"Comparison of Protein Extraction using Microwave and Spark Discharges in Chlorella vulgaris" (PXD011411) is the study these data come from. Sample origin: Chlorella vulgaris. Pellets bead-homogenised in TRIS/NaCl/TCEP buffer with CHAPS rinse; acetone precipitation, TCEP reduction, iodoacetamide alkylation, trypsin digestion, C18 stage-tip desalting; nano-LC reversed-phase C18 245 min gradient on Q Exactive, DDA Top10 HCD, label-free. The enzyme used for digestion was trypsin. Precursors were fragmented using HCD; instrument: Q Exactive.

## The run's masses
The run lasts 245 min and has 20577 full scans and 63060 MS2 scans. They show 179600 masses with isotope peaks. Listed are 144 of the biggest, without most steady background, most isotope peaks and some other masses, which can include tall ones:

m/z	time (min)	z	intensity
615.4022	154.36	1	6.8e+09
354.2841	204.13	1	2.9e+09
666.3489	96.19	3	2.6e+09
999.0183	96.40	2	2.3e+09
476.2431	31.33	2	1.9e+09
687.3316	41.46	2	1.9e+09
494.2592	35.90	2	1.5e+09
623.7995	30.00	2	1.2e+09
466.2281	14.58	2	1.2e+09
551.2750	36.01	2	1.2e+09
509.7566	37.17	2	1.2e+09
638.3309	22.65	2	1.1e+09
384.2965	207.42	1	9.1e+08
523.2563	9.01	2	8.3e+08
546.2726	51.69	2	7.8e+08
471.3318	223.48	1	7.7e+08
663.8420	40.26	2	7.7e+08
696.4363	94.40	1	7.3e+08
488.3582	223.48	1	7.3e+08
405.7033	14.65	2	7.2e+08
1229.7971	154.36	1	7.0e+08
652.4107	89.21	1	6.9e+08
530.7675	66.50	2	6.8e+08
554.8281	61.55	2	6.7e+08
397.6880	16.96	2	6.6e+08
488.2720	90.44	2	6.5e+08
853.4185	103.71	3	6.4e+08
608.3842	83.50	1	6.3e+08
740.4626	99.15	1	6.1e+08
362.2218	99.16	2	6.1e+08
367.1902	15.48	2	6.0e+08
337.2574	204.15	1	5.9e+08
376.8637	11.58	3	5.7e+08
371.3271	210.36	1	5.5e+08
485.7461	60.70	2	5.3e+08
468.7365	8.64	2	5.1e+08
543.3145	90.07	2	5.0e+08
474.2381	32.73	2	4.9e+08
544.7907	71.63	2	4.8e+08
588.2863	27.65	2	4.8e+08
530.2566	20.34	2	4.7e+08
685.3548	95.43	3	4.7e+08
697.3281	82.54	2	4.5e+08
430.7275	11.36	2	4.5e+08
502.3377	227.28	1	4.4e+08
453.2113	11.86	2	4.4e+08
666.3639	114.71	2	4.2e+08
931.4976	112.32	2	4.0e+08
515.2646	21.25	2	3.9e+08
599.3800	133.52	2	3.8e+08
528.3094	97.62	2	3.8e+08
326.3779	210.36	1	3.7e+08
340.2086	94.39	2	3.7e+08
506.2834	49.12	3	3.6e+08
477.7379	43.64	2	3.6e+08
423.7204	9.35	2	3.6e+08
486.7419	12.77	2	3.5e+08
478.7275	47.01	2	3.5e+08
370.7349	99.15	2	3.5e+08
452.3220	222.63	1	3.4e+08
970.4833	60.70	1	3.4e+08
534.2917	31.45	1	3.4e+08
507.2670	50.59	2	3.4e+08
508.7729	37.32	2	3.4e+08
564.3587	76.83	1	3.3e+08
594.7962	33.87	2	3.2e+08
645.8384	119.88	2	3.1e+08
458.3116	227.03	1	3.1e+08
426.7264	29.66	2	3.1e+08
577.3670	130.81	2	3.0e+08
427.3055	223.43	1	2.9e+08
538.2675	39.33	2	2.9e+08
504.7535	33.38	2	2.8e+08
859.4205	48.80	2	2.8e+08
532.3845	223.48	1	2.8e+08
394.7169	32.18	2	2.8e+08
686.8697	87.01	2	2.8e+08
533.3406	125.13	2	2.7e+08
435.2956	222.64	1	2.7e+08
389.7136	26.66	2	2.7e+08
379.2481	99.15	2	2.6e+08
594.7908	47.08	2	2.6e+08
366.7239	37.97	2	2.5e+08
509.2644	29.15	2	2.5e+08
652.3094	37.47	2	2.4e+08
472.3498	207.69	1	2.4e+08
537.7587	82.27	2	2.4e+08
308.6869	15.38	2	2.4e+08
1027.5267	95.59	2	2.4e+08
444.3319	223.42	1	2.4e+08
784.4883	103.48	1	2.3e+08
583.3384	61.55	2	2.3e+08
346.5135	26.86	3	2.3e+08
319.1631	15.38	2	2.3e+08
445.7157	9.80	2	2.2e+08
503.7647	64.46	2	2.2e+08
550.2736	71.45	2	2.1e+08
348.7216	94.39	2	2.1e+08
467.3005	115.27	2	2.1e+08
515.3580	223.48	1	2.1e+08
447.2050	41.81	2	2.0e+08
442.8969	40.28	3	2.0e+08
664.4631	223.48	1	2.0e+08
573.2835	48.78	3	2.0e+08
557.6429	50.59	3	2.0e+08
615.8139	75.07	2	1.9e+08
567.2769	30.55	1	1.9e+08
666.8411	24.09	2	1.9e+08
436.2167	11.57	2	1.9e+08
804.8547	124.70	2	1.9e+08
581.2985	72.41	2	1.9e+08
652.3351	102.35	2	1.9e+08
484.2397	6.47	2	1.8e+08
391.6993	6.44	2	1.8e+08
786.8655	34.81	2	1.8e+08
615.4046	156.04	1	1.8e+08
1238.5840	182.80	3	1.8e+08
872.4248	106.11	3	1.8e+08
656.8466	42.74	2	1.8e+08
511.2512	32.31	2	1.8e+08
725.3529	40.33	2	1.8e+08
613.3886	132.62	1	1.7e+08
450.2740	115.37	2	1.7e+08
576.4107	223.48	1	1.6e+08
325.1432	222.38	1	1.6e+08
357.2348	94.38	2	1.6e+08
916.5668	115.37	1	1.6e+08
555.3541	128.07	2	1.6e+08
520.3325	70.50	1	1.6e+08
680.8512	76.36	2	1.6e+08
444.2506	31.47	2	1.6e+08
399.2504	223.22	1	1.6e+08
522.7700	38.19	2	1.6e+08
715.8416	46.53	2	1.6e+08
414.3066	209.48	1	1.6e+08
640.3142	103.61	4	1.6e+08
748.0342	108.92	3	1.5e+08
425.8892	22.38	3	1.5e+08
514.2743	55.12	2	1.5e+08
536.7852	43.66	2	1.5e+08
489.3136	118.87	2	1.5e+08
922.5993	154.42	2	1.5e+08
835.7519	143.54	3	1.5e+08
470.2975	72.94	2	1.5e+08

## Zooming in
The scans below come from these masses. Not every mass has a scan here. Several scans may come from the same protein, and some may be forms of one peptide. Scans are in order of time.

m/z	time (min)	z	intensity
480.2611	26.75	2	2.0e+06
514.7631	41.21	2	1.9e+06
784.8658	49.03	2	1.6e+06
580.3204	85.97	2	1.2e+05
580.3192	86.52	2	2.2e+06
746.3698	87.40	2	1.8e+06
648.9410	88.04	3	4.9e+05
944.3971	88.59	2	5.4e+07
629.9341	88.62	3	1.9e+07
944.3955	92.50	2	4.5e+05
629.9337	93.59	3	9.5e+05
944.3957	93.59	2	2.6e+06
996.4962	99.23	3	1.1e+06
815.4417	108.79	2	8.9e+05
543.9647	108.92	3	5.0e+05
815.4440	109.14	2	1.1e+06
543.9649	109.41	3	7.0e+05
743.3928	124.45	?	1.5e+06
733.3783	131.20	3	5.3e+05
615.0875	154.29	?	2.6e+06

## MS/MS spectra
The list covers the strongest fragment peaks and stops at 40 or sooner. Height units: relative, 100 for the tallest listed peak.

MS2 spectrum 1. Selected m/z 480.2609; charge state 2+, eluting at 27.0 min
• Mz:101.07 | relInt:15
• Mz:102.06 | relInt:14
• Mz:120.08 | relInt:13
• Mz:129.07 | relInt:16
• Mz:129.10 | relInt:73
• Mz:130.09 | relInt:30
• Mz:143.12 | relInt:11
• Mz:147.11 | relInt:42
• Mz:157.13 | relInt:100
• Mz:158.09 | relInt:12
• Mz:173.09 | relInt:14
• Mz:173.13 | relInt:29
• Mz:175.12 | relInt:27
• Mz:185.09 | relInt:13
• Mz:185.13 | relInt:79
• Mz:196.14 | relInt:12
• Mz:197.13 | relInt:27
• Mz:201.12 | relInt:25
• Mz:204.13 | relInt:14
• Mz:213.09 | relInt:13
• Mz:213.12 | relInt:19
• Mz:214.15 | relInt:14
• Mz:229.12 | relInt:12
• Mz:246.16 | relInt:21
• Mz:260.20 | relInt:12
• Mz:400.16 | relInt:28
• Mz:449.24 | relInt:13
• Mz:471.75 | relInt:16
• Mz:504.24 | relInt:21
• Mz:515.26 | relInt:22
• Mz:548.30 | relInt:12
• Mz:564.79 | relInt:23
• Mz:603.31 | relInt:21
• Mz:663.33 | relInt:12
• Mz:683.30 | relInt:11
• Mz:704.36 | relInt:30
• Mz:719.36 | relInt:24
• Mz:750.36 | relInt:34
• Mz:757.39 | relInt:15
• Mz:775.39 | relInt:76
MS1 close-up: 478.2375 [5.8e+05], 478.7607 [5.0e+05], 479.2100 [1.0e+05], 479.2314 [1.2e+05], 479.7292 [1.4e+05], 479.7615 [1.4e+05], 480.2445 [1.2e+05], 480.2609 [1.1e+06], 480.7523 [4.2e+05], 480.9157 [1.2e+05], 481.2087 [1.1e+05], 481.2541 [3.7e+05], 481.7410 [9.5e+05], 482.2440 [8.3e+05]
Assigned peaks: 175.12 -> y1, 246.16 -> y2, 504.24 -> y4, 603.31 -> y5, 704.36 -> y6, 775.39 -> y7, 185.13 -> b2, 158.09 -> y1-17, 757.39 -> y7-18, 157.13 -> a2, 471.75 -> parent-17^2, 173.09 -> internal AT, 173.13 -> internal TV-28, 201.12 -> internal TV, 229.12 -> internal VE, 102.06 -> immonium E
Best hit: AIATVEEAR
Chance of being right: 98%

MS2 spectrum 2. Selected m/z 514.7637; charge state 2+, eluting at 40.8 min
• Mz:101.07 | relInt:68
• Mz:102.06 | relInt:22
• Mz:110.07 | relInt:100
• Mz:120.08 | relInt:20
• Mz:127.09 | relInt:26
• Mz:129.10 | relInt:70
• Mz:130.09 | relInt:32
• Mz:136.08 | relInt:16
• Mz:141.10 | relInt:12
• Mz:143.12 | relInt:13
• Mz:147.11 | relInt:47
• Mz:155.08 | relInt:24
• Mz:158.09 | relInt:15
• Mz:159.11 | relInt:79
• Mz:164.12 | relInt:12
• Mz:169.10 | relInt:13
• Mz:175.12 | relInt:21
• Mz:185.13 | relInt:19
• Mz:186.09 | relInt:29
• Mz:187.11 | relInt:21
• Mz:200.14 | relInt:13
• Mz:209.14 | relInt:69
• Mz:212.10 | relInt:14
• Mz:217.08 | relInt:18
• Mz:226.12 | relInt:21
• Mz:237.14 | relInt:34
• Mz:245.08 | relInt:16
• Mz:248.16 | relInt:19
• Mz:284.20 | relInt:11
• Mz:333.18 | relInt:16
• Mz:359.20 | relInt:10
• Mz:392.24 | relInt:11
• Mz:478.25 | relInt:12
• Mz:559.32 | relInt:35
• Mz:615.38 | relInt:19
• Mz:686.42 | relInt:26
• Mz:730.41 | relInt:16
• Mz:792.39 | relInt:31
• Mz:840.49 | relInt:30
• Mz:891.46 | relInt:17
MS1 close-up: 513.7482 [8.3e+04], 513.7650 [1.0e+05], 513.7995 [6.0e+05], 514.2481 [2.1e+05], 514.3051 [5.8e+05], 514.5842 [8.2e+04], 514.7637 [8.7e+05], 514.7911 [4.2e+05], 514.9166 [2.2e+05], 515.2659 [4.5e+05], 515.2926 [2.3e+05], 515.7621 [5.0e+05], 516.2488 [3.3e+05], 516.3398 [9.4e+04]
Assigned peaks: 147.11 -> y1, 333.18 -> y3, 792.39 -> y7, 891.46 -> y8, 237.14 -> b2, 129.10 -> y1-18, 130.09 -> y1-17, 209.14 -> a2, 102.06 -> immonium E, 110.07 -> immonium H
Best hit: HVMTNLGEK
Chance of being right: 99%

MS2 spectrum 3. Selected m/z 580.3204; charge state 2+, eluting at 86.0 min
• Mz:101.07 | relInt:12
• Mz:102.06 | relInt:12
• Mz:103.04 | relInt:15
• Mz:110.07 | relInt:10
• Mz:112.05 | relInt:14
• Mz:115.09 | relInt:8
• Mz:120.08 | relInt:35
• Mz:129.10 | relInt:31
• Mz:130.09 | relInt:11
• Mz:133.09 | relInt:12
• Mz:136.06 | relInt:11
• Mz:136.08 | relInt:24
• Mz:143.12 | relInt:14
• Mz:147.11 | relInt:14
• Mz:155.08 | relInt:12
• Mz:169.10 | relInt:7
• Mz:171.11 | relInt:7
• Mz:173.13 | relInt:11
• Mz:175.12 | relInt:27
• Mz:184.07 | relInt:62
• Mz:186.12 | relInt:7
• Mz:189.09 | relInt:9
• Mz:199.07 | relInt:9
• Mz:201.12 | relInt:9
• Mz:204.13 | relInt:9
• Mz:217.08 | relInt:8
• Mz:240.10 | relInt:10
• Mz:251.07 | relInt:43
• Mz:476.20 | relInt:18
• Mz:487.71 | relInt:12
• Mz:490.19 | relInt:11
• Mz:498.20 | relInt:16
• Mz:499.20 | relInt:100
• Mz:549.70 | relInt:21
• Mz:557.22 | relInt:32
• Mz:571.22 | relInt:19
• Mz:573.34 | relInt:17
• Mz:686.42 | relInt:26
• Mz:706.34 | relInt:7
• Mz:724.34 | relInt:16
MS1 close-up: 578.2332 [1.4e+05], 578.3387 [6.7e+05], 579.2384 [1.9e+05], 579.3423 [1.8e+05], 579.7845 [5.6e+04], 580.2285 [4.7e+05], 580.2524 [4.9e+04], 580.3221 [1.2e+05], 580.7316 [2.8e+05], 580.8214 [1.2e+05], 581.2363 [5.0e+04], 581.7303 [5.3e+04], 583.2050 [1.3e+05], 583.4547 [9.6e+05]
Assigned peaks: 175.12 -> y1, 573.34 -> y5, 686.42 -> y6, 217.08 -> b2, 199.07 -> b2-18, 189.09 -> a2, 102.06 -> immonium E
Best hit: DTGTVLGVIER
Chance of being right: 90%

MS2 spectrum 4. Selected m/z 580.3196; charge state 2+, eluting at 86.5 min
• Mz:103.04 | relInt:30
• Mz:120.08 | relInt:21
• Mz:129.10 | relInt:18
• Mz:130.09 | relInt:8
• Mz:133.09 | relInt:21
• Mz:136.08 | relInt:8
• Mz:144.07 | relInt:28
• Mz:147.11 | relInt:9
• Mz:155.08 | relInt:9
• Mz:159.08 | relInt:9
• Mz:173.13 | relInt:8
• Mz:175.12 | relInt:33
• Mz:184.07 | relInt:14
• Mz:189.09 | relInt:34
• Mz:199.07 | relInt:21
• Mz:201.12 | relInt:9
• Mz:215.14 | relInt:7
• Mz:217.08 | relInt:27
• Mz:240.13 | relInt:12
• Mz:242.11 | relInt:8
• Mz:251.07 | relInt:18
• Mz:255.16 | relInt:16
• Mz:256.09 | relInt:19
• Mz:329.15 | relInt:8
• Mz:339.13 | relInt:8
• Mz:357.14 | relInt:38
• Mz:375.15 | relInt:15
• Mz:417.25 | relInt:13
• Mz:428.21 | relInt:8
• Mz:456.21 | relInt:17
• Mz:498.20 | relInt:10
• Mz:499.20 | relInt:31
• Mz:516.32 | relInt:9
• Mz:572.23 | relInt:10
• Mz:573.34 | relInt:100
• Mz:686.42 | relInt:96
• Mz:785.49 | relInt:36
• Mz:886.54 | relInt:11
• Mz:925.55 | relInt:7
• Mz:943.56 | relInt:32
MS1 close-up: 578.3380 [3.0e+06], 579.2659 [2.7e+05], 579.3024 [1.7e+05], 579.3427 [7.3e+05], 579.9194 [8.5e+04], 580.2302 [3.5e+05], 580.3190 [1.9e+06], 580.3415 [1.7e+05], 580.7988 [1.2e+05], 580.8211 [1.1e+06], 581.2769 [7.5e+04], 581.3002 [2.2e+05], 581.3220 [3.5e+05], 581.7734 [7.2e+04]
The same precursor as scan 3. Recurring here: scan 3's b2, y1, y5 and y6.
Assigned peaks: 175.12 -> y1, 417.25 -> y3, 516.32 -> y4, 573.34 -> y5, 686.42 -> y6, 785.49 -> y7, 886.54 -> y8, 943.56 -> y9, 217.08 -> b2, 375.15 -> b4, 925.55 -> y9-18, 199.07 -> b2-18, 256.09 -> b3-18, 357.14 -> b4-18, 456.21 -> b5-18, 189.09 -> a2, 159.08 -> internal TG, 173.13 -> internal TV-28, 201.12 -> internal TV
Best hit: DTGTVLGVIER
Chance of being right: 99%

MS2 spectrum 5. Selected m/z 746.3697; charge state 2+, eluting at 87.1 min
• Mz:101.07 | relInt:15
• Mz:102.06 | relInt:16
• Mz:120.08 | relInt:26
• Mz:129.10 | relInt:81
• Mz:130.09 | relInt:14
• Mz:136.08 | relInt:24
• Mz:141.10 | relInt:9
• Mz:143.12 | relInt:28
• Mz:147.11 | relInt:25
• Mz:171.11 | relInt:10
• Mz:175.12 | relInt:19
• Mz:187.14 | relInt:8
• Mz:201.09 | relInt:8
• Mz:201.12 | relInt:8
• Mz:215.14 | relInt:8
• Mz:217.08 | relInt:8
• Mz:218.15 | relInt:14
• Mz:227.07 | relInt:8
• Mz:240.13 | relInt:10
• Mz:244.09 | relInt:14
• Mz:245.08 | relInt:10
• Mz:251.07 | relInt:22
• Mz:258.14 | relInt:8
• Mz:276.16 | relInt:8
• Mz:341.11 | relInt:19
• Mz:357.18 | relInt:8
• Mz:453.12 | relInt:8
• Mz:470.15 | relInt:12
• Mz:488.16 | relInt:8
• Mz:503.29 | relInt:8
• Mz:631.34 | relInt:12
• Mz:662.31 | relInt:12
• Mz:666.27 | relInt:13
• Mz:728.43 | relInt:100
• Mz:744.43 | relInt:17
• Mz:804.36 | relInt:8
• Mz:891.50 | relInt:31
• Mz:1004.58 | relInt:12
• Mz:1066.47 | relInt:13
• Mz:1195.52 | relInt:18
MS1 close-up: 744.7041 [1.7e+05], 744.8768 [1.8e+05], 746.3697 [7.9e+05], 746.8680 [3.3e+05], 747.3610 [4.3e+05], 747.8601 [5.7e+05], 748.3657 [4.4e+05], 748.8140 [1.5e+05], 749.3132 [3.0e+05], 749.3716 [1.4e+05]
Assigned peaks: 147.11 -> y1, 276.16 -> y2, 503.29 -> y4, 631.34 -> y5, 744.43 -> y6, 891.50 -> y7, 1004.58 -> y8, 245.08 -> b2, 488.16 -> b4, 129.10 -> y1-18, 130.09 -> y1-17, 258.14 -> y2-18, 227.07 -> b2-18, 341.11 -> b3-18, 470.15 -> b4-18, 102.06 -> a1, 217.08 -> a2, 357.18 -> internal NEL, 101.07 -> immonium Q, 120.08 -> immonium F
Best hit: EDNELFIQQVEK
Chance of being right: 99%

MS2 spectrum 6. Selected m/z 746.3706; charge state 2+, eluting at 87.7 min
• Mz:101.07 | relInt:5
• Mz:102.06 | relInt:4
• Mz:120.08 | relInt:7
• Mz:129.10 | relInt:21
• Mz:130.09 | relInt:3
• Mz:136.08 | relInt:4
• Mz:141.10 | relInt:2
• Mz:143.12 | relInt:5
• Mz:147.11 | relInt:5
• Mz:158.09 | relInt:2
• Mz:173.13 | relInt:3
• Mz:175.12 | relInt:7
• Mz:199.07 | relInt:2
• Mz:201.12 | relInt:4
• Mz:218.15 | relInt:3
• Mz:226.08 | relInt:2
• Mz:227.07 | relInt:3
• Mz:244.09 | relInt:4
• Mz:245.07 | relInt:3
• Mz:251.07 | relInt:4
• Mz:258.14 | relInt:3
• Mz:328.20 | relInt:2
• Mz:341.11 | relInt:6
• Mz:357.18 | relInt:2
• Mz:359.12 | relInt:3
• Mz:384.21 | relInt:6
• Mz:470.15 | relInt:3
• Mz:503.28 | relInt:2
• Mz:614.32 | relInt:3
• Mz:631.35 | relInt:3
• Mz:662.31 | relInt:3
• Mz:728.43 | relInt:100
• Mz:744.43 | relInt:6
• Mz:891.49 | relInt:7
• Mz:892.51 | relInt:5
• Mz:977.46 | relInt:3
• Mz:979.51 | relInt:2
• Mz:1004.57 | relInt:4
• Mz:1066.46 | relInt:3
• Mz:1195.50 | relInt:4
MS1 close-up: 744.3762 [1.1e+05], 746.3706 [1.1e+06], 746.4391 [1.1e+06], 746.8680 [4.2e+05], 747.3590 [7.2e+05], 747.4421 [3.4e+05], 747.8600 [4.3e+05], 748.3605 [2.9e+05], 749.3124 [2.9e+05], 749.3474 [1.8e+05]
The same precursor as scan 5. Recurring here: that scan's b2, y1, y4, y5, y6, y7 and y8.
Assigned peaks: 147.11 -> y1, 503.28 -> y4, 631.35 -> y5, 744.43 -> y6, 891.49 -> y7, 1004.57 -> y8, 245.07 -> b2, 359.12 -> b3, 129.10 -> y1-18, 130.09 -> y1-17, 258.14 -> y2-18, 614.32 -> y5-17, 227.07 -> b2-18, 341.11 -> b3-18, 470.15 -> b4-18, 102.06 -> a1, 357.18 -> internal NEL, 101.07 -> immonium Q, 120.08 -> immonium F
Best hit: EDNELFIQQVEK
Chance of being right: 99%

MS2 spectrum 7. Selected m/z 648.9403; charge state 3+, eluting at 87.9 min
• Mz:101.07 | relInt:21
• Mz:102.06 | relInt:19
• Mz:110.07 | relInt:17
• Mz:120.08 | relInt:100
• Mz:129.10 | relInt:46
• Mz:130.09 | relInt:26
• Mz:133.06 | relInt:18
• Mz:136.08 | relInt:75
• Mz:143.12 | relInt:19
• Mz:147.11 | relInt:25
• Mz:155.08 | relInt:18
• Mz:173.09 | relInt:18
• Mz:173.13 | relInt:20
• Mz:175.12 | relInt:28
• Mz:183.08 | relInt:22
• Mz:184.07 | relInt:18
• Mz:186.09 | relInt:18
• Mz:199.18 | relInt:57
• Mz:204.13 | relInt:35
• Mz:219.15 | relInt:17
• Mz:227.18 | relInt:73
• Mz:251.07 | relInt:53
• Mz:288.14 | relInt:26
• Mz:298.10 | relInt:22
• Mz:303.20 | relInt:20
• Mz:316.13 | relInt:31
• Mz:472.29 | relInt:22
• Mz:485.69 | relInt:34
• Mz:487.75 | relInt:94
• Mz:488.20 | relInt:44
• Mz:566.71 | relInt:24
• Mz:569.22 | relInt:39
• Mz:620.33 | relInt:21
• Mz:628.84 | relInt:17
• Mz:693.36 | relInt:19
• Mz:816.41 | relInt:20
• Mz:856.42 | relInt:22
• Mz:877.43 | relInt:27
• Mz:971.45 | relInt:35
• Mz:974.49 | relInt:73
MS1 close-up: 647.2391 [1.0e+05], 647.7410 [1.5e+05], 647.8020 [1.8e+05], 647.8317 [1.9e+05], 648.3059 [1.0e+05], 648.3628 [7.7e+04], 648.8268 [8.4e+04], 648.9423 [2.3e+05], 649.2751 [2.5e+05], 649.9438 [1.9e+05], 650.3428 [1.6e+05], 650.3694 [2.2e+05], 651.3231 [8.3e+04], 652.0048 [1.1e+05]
Assigned peaks: 147.11 -> y1, 693.36 -> y5, 856.42 -> y6, 971.45 -> y7, 129.10 -> y1-18, 130.09 -> y1-17, 183.08 -> b2-18, 298.10 -> b3-18, 102.06 -> a1, 173.09 -> a2, 101.07 -> immonium Q, 120.08 -> immonium F, 136.08 -> immonium Y
Best hit: EADSDGDGQVDYNE[Carbamidomethyl]FVK
Chance of being right: 30%

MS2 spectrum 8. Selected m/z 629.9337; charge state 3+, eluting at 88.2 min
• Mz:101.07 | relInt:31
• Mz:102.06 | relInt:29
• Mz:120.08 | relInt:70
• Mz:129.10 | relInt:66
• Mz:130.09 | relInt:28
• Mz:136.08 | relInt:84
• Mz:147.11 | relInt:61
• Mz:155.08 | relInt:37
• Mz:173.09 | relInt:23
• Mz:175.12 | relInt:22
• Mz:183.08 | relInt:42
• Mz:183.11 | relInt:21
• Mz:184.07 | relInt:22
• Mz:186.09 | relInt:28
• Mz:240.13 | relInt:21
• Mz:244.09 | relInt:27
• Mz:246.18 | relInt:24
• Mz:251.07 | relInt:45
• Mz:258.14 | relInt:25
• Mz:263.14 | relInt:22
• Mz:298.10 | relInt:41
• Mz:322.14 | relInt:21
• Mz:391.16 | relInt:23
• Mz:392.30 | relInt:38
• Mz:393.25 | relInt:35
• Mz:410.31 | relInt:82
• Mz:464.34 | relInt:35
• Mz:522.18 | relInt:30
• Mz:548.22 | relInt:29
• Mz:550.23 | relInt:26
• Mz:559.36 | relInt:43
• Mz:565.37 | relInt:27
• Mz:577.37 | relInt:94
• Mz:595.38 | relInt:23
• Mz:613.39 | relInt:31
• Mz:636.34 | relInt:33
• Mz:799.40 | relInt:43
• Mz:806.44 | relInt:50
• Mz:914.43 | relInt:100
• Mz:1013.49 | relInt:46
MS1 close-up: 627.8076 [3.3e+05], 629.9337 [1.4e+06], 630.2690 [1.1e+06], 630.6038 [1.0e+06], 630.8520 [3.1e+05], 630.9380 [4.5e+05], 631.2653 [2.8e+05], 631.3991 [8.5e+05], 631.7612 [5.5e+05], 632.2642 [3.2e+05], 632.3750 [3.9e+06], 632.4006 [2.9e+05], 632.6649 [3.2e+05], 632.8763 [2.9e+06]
Assigned peaks: 147.11 -> y1, 246.18 -> y2, 393.25 -> y3, 636.34 -> y5, 799.40 -> y6, 914.43 -> y7, 1013.49 -> y8, 129.10 -> y1-18, 130.09 -> y1-17, 183.08 -> b2-18, 298.10 -> b3-18, 102.06 -> a1, 173.09 -> a2, 186.09 -> internal GQ, 244.09 -> internal NE, 391.16 -> internal NEF, 522.18 -> internal DYNE, 101.07 -> immonium Q, 120.08 -> immonium F, 136.08 -> immonium Y
Best hit: EADSDGDGQVDYNEFVK
Chance of being right: 90%

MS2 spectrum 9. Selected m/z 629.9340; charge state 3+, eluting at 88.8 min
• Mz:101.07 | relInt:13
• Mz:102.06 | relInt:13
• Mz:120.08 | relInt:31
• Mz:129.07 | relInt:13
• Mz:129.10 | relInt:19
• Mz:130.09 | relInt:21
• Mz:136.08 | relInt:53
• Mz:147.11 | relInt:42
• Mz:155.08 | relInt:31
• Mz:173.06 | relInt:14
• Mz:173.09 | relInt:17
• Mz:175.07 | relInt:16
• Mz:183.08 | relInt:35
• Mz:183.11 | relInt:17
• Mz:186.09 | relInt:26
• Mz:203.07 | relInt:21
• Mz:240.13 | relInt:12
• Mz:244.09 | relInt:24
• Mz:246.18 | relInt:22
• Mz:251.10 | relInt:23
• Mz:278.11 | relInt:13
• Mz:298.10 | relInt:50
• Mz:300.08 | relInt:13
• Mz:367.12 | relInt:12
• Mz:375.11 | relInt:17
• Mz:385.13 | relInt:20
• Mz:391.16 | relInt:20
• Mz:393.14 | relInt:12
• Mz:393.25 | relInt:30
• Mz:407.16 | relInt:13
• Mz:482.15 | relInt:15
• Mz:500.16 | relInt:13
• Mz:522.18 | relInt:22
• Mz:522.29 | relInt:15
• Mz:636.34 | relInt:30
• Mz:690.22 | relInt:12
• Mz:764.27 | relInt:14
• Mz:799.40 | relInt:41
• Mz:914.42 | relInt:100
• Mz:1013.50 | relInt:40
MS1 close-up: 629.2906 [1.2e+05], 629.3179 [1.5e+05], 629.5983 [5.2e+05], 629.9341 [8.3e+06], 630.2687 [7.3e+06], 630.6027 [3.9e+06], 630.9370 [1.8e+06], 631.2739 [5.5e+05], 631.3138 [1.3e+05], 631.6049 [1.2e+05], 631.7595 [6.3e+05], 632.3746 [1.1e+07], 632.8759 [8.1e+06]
The same precursor as scan 8. Shared peaks include scan 8's y1, y2, y3, y5, y6, y7 and y8.
Assigned peaks: 147.11 -> y1, 246.18 -> y2, 393.25 -> y3, 522.29 -> y4, 636.34 -> y5, 799.40 -> y6, 914.42 -> y7, 1013.50 -> y8, 690.22 -> b7, 129.10 -> y1-18, 130.09 -> y1-17, 183.08 -> b2-18, 298.10 -> b3-18, 385.13 -> b4-18, 500.16 -> b5-18, 102.06 -> a1, 173.09 -> a2, 173.06 -> internal DG, 175.07 -> internal DS-28, 186.09 -> internal GQ, 203.07 -> internal DS, 244.09 -> internal NE, 278.11 -> internal YN, 375.11 -> internal DSDG, 391.16 -> internal NEF, 393.14 -> internal DYN, 407.16 -> internal YNE, 522.18 -> internal DYNE, 101.07 -> immonium Q, 120.08 -> immonium F, 136.08 -> immonium Y
Best hit: EADSDGDGQVDYNEFVK
Chance of being right: 99%

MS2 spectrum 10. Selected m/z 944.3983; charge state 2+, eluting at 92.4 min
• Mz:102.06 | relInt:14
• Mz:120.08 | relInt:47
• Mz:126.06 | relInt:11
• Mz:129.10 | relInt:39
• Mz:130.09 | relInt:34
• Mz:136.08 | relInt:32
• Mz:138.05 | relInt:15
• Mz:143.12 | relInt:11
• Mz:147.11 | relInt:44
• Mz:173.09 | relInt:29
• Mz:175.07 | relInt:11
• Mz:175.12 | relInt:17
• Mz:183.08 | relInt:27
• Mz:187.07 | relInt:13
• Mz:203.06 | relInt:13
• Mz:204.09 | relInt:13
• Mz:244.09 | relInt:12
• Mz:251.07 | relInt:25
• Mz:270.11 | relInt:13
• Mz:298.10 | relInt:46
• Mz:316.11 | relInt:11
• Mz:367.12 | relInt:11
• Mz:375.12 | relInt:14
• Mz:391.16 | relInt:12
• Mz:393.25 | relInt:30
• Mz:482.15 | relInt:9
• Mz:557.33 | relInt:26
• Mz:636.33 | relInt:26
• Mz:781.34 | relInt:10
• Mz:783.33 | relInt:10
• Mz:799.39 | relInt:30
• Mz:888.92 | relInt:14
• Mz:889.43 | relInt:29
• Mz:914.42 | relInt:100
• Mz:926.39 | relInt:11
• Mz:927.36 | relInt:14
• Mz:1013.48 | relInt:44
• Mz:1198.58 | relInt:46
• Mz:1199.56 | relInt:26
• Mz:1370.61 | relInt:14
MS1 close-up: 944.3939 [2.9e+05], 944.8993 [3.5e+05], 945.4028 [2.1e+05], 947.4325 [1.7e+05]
Same neutral mass as scan 9, in a different charge state, but 4 min later. The peaks in common include scan 9's y1, y3, y5, y6, y7 and y8.
Assigned peaks: 147.11 -> y1, 393.25 -> y3, 636.33 -> y5, 799.39 -> y6, 914.42 -> y7, 1013.48 -> y8, 1198.58 -> y10, 1370.61 -> y12, 316.11 -> b3, 129.10 -> y1-18, 130.09 -> y1-17, 183.08 -> b2-18, 298.10 -> b3-18, 102.06 -> a1, 173.09 -> a2, 175.07 -> internal DS-28, 187.07 -> internal AD, 203.06 -> internal DS, 244.09 -> internal NE, 375.12 -> internal DSDG, 120.08 -> immonium F, 136.08 -> immonium Y
Best hit: EADSDGDGQVDYNEFVK
Chance of being right: 99%

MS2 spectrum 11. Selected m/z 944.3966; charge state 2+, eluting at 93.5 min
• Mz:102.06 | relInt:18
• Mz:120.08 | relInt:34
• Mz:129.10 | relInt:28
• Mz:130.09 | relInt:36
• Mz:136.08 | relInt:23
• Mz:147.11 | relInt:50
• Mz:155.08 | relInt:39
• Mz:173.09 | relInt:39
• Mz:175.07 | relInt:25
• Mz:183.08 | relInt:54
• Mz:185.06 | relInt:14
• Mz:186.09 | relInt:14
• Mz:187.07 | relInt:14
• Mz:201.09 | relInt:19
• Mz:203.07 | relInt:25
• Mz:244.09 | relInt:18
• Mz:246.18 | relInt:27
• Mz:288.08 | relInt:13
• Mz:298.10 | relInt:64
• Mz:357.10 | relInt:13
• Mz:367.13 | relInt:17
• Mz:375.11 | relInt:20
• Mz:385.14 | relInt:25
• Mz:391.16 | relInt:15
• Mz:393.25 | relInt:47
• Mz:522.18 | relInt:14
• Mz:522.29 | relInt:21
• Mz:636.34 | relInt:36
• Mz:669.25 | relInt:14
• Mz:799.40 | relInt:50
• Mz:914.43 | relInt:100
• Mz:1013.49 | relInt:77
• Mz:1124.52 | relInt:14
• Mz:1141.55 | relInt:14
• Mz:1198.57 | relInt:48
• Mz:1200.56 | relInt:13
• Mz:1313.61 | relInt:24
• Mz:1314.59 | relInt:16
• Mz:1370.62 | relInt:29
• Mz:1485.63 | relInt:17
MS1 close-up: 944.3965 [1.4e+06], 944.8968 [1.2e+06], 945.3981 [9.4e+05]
The same neutral mass as scan 8, at another charge, but 5 min later. Recurring here: scan 8's y1, y2, y3, y5, y6, y7 and y8.
Assigned peaks: 147.11 -> y1, 246.18 -> y2, 393.25 -> y3, 522.29 -> y4, 636.34 -> y5, 799.40 -> y6, 914.43 -> y7, 1013.49 -> y8, 1141.55 -> y9, 1198.57 -> y10, 1313.61 -> y11, 1370.62 -> y12, 201.09 -> b2, 129.10 -> y1-18, 130.09 -> y1-17, 1124.52 -> y9-17, 183.08 -> b2-18, 298.10 -> b3-18, 385.14 -> b4-18, 102.06 -> a1, 173.09 -> a2, 175.07 -> internal DS-28, 185.06 -> internal DS-18, 186.09 -> internal GQ, 187.07 -> internal AD, 203.07 -> internal DS, 244.09 -> internal NE, 288.08 -> internal DGD, 375.11 -> internal DSDG, 391.16 -> internal NEF, 522.18 -> internal DYNE, 120.08 -> immonium F, 136.08 -> immonium Y
Best hit: EADSDGDGQVDYNEFVK
Chance of being right: 99%

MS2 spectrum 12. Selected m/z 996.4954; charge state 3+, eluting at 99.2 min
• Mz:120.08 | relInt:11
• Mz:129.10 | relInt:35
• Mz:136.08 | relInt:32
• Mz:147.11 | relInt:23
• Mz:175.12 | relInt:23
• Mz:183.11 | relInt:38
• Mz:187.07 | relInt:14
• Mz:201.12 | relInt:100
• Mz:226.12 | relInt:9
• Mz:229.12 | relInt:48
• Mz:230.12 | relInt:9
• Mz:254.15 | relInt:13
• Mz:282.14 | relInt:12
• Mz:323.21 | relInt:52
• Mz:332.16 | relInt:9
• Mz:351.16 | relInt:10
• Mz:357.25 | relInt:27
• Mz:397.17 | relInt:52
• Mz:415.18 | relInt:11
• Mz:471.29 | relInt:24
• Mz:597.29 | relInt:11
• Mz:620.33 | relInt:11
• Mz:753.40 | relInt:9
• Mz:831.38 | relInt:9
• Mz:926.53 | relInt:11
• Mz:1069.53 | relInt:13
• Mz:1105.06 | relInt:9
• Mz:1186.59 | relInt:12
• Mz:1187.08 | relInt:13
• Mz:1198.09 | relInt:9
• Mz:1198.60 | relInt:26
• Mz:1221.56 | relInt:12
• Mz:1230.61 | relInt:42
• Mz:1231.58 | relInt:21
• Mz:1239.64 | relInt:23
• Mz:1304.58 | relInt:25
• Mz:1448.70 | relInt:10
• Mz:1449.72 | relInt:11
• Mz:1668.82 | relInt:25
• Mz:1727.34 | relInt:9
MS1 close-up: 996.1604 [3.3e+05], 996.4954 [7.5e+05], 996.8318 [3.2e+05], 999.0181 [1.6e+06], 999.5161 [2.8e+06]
Assigned peaks: 147.11 -> y1, 357.25 -> y3, 471.29 -> y4, 926.53 -> y8, 1239.64 -> y11, 620.33 -> y11^2, 1668.82 -> y16, 1069.53 -> y20^2, 1105.06 -> y21^2, 1186.59 -> y22^2, 229.12 -> b2, 415.18 -> b4, 129.10 -> y1-18, 282.14 -> b3-18, 397.17 -> b4-18, 597.29 -> b6-18, 831.38 -> b8-18, 201.12 -> a2, 187.07 -> internal AD, 323.21 -> internal PPK, 136.08 -> immonium Y
Best hit: EVADLSYAM[Oxidation]PPKPTSGSPTDQVVENPLK with an M+1 precursor
Chance of being right: 85%

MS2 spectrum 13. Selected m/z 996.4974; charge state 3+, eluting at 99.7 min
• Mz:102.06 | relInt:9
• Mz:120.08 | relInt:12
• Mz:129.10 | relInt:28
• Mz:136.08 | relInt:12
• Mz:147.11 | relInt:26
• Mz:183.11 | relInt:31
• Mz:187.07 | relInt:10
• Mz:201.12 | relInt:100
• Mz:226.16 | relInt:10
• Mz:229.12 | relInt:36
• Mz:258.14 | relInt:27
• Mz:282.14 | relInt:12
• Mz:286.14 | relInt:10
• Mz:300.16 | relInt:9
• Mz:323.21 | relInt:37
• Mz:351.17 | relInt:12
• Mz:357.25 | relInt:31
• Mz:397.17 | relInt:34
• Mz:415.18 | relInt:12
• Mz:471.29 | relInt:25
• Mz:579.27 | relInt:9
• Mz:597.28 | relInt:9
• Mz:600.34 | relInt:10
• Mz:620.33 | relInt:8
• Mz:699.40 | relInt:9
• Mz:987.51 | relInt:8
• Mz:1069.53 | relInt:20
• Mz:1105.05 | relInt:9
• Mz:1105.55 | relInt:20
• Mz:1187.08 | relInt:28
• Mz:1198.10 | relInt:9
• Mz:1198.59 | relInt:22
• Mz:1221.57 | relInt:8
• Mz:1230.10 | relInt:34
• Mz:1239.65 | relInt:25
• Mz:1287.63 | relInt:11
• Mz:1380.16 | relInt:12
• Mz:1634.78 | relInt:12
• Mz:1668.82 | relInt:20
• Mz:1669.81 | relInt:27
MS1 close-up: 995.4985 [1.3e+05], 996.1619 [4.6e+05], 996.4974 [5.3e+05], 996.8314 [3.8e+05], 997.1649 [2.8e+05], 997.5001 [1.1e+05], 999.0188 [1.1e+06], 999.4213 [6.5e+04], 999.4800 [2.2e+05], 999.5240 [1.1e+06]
Assigned peaks: 147.11 -> y1, 357.25 -> y3, 471.29 -> y4, 600.34 -> y5, 699.40 -> y6, 1239.65 -> y11, 620.33 -> y11^2, 1668.82 -> y16, 1069.53 -> y20^2, 1105.05 -> y21^2, 1230.10 -> y23^2, 229.12 -> b2, 300.16 -> b3, 415.18 -> b4, 129.10 -> y1-18, 987.51 -> y19-17^2, 1198.10 -> y23-64^2, 282.14 -> b3-18, 397.17 -> b4-18, 597.28 -> b6-18, 102.06 -> a1, 201.12 -> a2, 187.07 -> internal AD, 226.16 -> internal PK, 286.14 -> internal VAD, 323.21 -> internal PPK, 136.08 -> immonium Y, 1105.55 -> y21^2+i, 1198.59 -> y23-64^2+i, 1669.81 -> y16+i
Best hit: EVADLSYAM[Oxidation]PPKPTSGSPTDQVVENPLK with an M+1 precursor
Chance of being right: 85%

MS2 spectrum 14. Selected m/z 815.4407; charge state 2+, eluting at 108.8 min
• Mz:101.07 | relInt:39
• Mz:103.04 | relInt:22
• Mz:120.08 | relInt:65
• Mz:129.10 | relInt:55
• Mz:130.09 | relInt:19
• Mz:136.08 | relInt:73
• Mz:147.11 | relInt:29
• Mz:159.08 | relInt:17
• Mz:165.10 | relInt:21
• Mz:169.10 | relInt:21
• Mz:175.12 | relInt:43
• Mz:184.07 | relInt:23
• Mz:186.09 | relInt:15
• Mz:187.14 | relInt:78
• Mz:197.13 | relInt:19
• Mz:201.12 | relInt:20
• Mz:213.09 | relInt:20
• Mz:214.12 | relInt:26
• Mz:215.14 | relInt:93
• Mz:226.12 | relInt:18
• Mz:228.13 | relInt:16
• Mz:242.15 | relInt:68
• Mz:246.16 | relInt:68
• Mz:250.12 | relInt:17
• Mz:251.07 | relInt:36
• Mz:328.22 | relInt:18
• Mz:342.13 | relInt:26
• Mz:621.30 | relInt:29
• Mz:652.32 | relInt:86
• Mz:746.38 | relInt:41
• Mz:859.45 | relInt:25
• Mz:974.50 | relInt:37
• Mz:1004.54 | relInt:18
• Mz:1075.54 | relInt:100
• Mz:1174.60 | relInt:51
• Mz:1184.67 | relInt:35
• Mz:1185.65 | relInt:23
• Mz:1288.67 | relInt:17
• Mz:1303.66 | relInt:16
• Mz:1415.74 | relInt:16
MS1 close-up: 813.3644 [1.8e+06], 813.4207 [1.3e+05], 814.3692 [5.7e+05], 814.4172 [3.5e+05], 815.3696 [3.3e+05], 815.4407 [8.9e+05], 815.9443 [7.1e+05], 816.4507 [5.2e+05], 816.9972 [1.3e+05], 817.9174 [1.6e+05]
Assigned peaks: 175.12 -> y1, 246.16 -> y2, 746.38 -> y7, 859.45 -> y8, 974.50 -> y9, 1075.54 -> y10, 1174.60 -> y11, 1415.74 -> y13, 215.14 -> b2, 328.22 -> b3, 197.13 -> b2-18, 187.14 -> a2, 201.12 -> internal VT, 228.13 -> internal QV, 242.15 -> internal LQ, 101.07 -> immonium Q
Best hit: TLLQVTDISQLGDAR
Chance of being right: 99%

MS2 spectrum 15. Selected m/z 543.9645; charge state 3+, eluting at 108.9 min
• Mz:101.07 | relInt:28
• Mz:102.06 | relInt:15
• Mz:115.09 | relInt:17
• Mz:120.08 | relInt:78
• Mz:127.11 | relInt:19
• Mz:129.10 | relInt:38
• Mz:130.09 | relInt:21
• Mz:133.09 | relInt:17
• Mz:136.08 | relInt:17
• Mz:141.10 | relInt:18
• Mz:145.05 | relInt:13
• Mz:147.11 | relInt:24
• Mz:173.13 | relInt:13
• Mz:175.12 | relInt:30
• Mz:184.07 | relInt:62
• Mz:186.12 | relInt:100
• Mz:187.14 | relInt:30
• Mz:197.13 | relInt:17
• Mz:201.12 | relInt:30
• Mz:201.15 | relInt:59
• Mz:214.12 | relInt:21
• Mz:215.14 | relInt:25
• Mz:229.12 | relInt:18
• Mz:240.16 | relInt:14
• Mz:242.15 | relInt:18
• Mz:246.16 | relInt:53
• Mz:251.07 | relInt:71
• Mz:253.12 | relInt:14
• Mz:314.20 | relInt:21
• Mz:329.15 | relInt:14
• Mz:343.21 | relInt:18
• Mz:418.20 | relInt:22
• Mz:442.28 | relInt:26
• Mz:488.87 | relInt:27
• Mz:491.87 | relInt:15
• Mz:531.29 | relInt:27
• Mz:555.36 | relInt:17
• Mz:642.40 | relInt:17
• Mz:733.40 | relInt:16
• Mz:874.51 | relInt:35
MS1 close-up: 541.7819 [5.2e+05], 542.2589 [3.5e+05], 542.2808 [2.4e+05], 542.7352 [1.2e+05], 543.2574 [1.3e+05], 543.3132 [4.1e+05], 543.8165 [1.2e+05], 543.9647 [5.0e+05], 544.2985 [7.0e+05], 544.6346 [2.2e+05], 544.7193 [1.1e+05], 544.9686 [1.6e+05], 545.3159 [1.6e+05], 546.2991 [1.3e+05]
The same neutral mass as scan 14, at another charge and at about the same time. Shared peaks include scan 14's b2, y1 and y2.
Assigned peaks: 175.12 -> y1, 246.16 -> y2, 418.20 -> y4, 531.29 -> y5, 215.14 -> b2, 555.36 -> b5, 197.13 -> b2-18, 187.14 -> a2, 101.07 -> immonium Q
Best hit: TLLQVTDISQLGDAR
Chance of being right: 90%

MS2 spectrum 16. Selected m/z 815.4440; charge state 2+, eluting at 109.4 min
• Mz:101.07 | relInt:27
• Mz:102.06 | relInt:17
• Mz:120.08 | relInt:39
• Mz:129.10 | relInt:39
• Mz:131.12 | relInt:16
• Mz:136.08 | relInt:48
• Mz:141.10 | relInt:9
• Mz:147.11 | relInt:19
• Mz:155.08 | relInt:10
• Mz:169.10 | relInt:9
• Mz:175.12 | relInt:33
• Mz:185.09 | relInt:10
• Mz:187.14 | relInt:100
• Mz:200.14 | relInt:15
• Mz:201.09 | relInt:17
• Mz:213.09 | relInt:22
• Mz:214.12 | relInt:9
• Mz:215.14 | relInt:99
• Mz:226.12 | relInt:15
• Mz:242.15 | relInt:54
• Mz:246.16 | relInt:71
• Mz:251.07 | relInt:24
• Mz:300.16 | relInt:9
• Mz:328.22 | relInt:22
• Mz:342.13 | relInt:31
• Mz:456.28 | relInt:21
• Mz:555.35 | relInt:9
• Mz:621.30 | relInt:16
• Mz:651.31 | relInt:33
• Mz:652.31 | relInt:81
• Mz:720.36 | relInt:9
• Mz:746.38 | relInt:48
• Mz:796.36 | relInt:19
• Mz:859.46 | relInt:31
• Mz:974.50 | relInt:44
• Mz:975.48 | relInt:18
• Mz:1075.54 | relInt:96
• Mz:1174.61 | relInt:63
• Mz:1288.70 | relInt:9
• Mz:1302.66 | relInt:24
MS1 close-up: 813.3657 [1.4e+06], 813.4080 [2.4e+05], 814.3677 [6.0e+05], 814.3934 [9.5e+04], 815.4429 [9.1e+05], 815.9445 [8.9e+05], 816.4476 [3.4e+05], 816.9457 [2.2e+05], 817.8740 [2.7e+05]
Same neutral mass as scan 15, at another charge and at about the same time. Recurring here: scan 15's b2, b5, y1 and y2.
Assigned peaks: 175.12 -> y1, 246.16 -> y2, 746.38 -> y7, 859.46 -> y8, 974.50 -> y9, 1075.54 -> y10, 1174.61 -> y11, 1302.66 -> y12, 215.14 -> b2, 328.22 -> b3, 456.28 -> b4, 555.35 -> b5, 187.14 -> a2, 242.15 -> internal LQ, 101.07 -> immonium Q
Best hit: TLLQVTDISQLGDAR
Chance of being right: 99%

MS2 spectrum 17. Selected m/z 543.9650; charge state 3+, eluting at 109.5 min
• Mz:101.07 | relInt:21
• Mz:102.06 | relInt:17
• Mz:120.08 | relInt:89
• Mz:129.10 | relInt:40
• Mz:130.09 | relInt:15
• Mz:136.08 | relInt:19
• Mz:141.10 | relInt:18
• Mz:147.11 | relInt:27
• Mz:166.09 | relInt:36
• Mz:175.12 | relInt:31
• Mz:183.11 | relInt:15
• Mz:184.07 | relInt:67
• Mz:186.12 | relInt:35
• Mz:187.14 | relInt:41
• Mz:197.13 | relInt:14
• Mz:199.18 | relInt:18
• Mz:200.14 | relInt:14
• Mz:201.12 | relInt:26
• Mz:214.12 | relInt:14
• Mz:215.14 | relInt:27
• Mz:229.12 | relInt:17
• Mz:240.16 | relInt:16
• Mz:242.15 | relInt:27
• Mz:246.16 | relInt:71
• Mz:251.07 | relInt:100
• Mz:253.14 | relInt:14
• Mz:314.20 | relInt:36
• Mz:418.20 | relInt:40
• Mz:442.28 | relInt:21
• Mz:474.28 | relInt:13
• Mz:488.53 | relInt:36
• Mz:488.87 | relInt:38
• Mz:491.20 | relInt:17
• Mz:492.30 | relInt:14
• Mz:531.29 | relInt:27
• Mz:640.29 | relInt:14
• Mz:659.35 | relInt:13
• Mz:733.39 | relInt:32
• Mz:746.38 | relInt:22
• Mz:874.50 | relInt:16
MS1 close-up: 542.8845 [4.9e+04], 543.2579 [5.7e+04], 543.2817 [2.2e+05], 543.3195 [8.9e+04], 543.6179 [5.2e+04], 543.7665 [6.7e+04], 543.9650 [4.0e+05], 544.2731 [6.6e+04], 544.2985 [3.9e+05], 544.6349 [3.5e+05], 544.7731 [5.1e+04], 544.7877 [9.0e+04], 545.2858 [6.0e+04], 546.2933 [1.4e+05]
Same neutral mass as scan 16, at another charge and at about the same time. Recurring here: that scan's b2, y1, y2 and y7.
Assigned peaks: 175.12 -> y1, 246.16 -> y2, 418.20 -> y4, 531.29 -> y5, 659.35 -> y6, 746.38 -> y7, 215.14 -> b2, 197.13 -> b2-18, 187.14 -> a2, 101.07 -> immonium Q
Best hit: TLLQVTDISQLGDAR
Chance of being right: 99%

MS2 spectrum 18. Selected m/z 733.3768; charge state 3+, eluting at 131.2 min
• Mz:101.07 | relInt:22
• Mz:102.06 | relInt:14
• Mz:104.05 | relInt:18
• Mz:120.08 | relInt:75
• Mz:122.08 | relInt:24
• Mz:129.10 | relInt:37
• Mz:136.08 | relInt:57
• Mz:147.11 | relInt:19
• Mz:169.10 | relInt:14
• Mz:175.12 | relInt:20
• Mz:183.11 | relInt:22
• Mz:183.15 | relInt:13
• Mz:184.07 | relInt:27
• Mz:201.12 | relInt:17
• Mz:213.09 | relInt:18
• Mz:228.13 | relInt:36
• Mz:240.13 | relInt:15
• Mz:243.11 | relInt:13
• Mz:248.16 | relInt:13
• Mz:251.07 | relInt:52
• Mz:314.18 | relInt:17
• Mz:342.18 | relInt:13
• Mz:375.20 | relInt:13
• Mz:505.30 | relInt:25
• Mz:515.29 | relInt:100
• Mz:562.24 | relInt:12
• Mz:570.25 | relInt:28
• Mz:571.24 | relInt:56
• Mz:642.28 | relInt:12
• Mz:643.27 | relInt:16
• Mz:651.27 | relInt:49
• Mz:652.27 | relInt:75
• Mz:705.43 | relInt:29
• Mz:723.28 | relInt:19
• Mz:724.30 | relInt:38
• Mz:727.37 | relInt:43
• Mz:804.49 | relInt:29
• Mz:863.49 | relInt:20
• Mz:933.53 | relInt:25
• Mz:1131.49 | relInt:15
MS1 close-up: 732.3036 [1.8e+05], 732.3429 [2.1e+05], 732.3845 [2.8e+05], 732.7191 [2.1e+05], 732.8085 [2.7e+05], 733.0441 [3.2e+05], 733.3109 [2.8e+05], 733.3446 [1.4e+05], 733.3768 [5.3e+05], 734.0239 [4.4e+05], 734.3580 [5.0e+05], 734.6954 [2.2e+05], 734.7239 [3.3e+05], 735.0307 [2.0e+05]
Assigned peaks: 175.12 -> y1, 515.29 -> y5, 727.37 -> y7, 1131.49 -> b9, 101.07 -> a1, 240.13 -> internal PAA, 136.08 -> immonium Y
Best hit: QPVTYYTYDLLLPDPAATR with an M+1 precursor
Chance of being right: 60%

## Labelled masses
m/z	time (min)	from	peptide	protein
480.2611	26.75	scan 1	AIATVEEAR	Rhodanese domain-containing protein (A0A9D4TL18)
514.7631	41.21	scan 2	HVMTNLGEK	Calmodulin (A0A9D4TNT3)
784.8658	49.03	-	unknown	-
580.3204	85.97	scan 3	DTGTVLGVIER	PsbP C-terminal domain-containing protein (A0A9D4TIF3)
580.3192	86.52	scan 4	DTGTVLGVIER	PsbP C-terminal domain-containing protein (A0A9D4TIF3)
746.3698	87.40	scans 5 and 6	EDNELFIQQVEK	Rhodanese domain-containing protein (A0A9D4TL18)
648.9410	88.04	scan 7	EADSDGDGQVDYNE[Carbamidomethyl]FVK (only a guess)	Calmodulin (A0A9D4TNT3), if the peptide is right
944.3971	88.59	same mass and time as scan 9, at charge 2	EADSDGDGQVDYNEFVK	Calmodulin (A0A9D4TNT3)
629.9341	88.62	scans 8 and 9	EADSDGDGQVDYNEFVK	Calmodulin (A0A9D4TNT3)
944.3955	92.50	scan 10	EADSDGDGQVDYNEFVK	Calmodulin (A0A9D4TNT3)
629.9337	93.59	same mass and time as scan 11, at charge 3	EADSDGDGQVDYNEFVK	Calmodulin (A0A9D4TNT3)
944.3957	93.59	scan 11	EADSDGDGQVDYNEFVK	Calmodulin (A0A9D4TNT3)
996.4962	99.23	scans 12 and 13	EVADLSYAM[Oxidation]PPKPTSGSPTDQVVENPLK with an M+1 precursor	PsbP C-terminal domain-containing protein (A0A9D4TIF3)
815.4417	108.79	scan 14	TLLQVTDISQLGDAR	PsbP C-terminal domain-containing protein (A0A9D4TIF3)
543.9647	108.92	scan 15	TLLQVTDISQLGDAR	PsbP C-terminal domain-containing protein (A0A9D4TIF3)
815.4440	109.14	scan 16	TLLQVTDISQLGDAR	PsbP C-terminal domain-containing protein (A0A9D4TIF3)
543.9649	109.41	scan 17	TLLQVTDISQLGDAR	PsbP C-terminal domain-containing protein (A0A9D4TIF3)
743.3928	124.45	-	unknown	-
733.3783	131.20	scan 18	QPVTYYTYDLLLPDPAATR with an M+1 precursor (uncertain)	PsbP C-terminal domain-containing protein (A0A9D4TIF3), if the peptide is right
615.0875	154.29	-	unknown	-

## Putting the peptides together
- Scans 1, 5 and 6: 2 peptides of Rhodanese domain-containing protein (D9Q98_007337, A0A9D4TL18). These scans cover residues 74-82 and 134-145 of its 240 residues.
- Scans 2, 8, 9, 10 and 11: 2 peptides of Calmodulin (D9Q98_005101, A0A9D4TNT3). These scans cover residues 72-80 and 92-108 of its 113 residues. Scan 7 may belong here too.
- Scans 3, 4, 12, 13, 14, 15, 16 and 17: 3 peptides of PsbP C-terminal domain-containing protein (D9Q98_008667, A0A9D4TIF3). These scans cover residues 110-137, 162-176 and 203-213 of its 276 residues. Scan 18 may belong here too.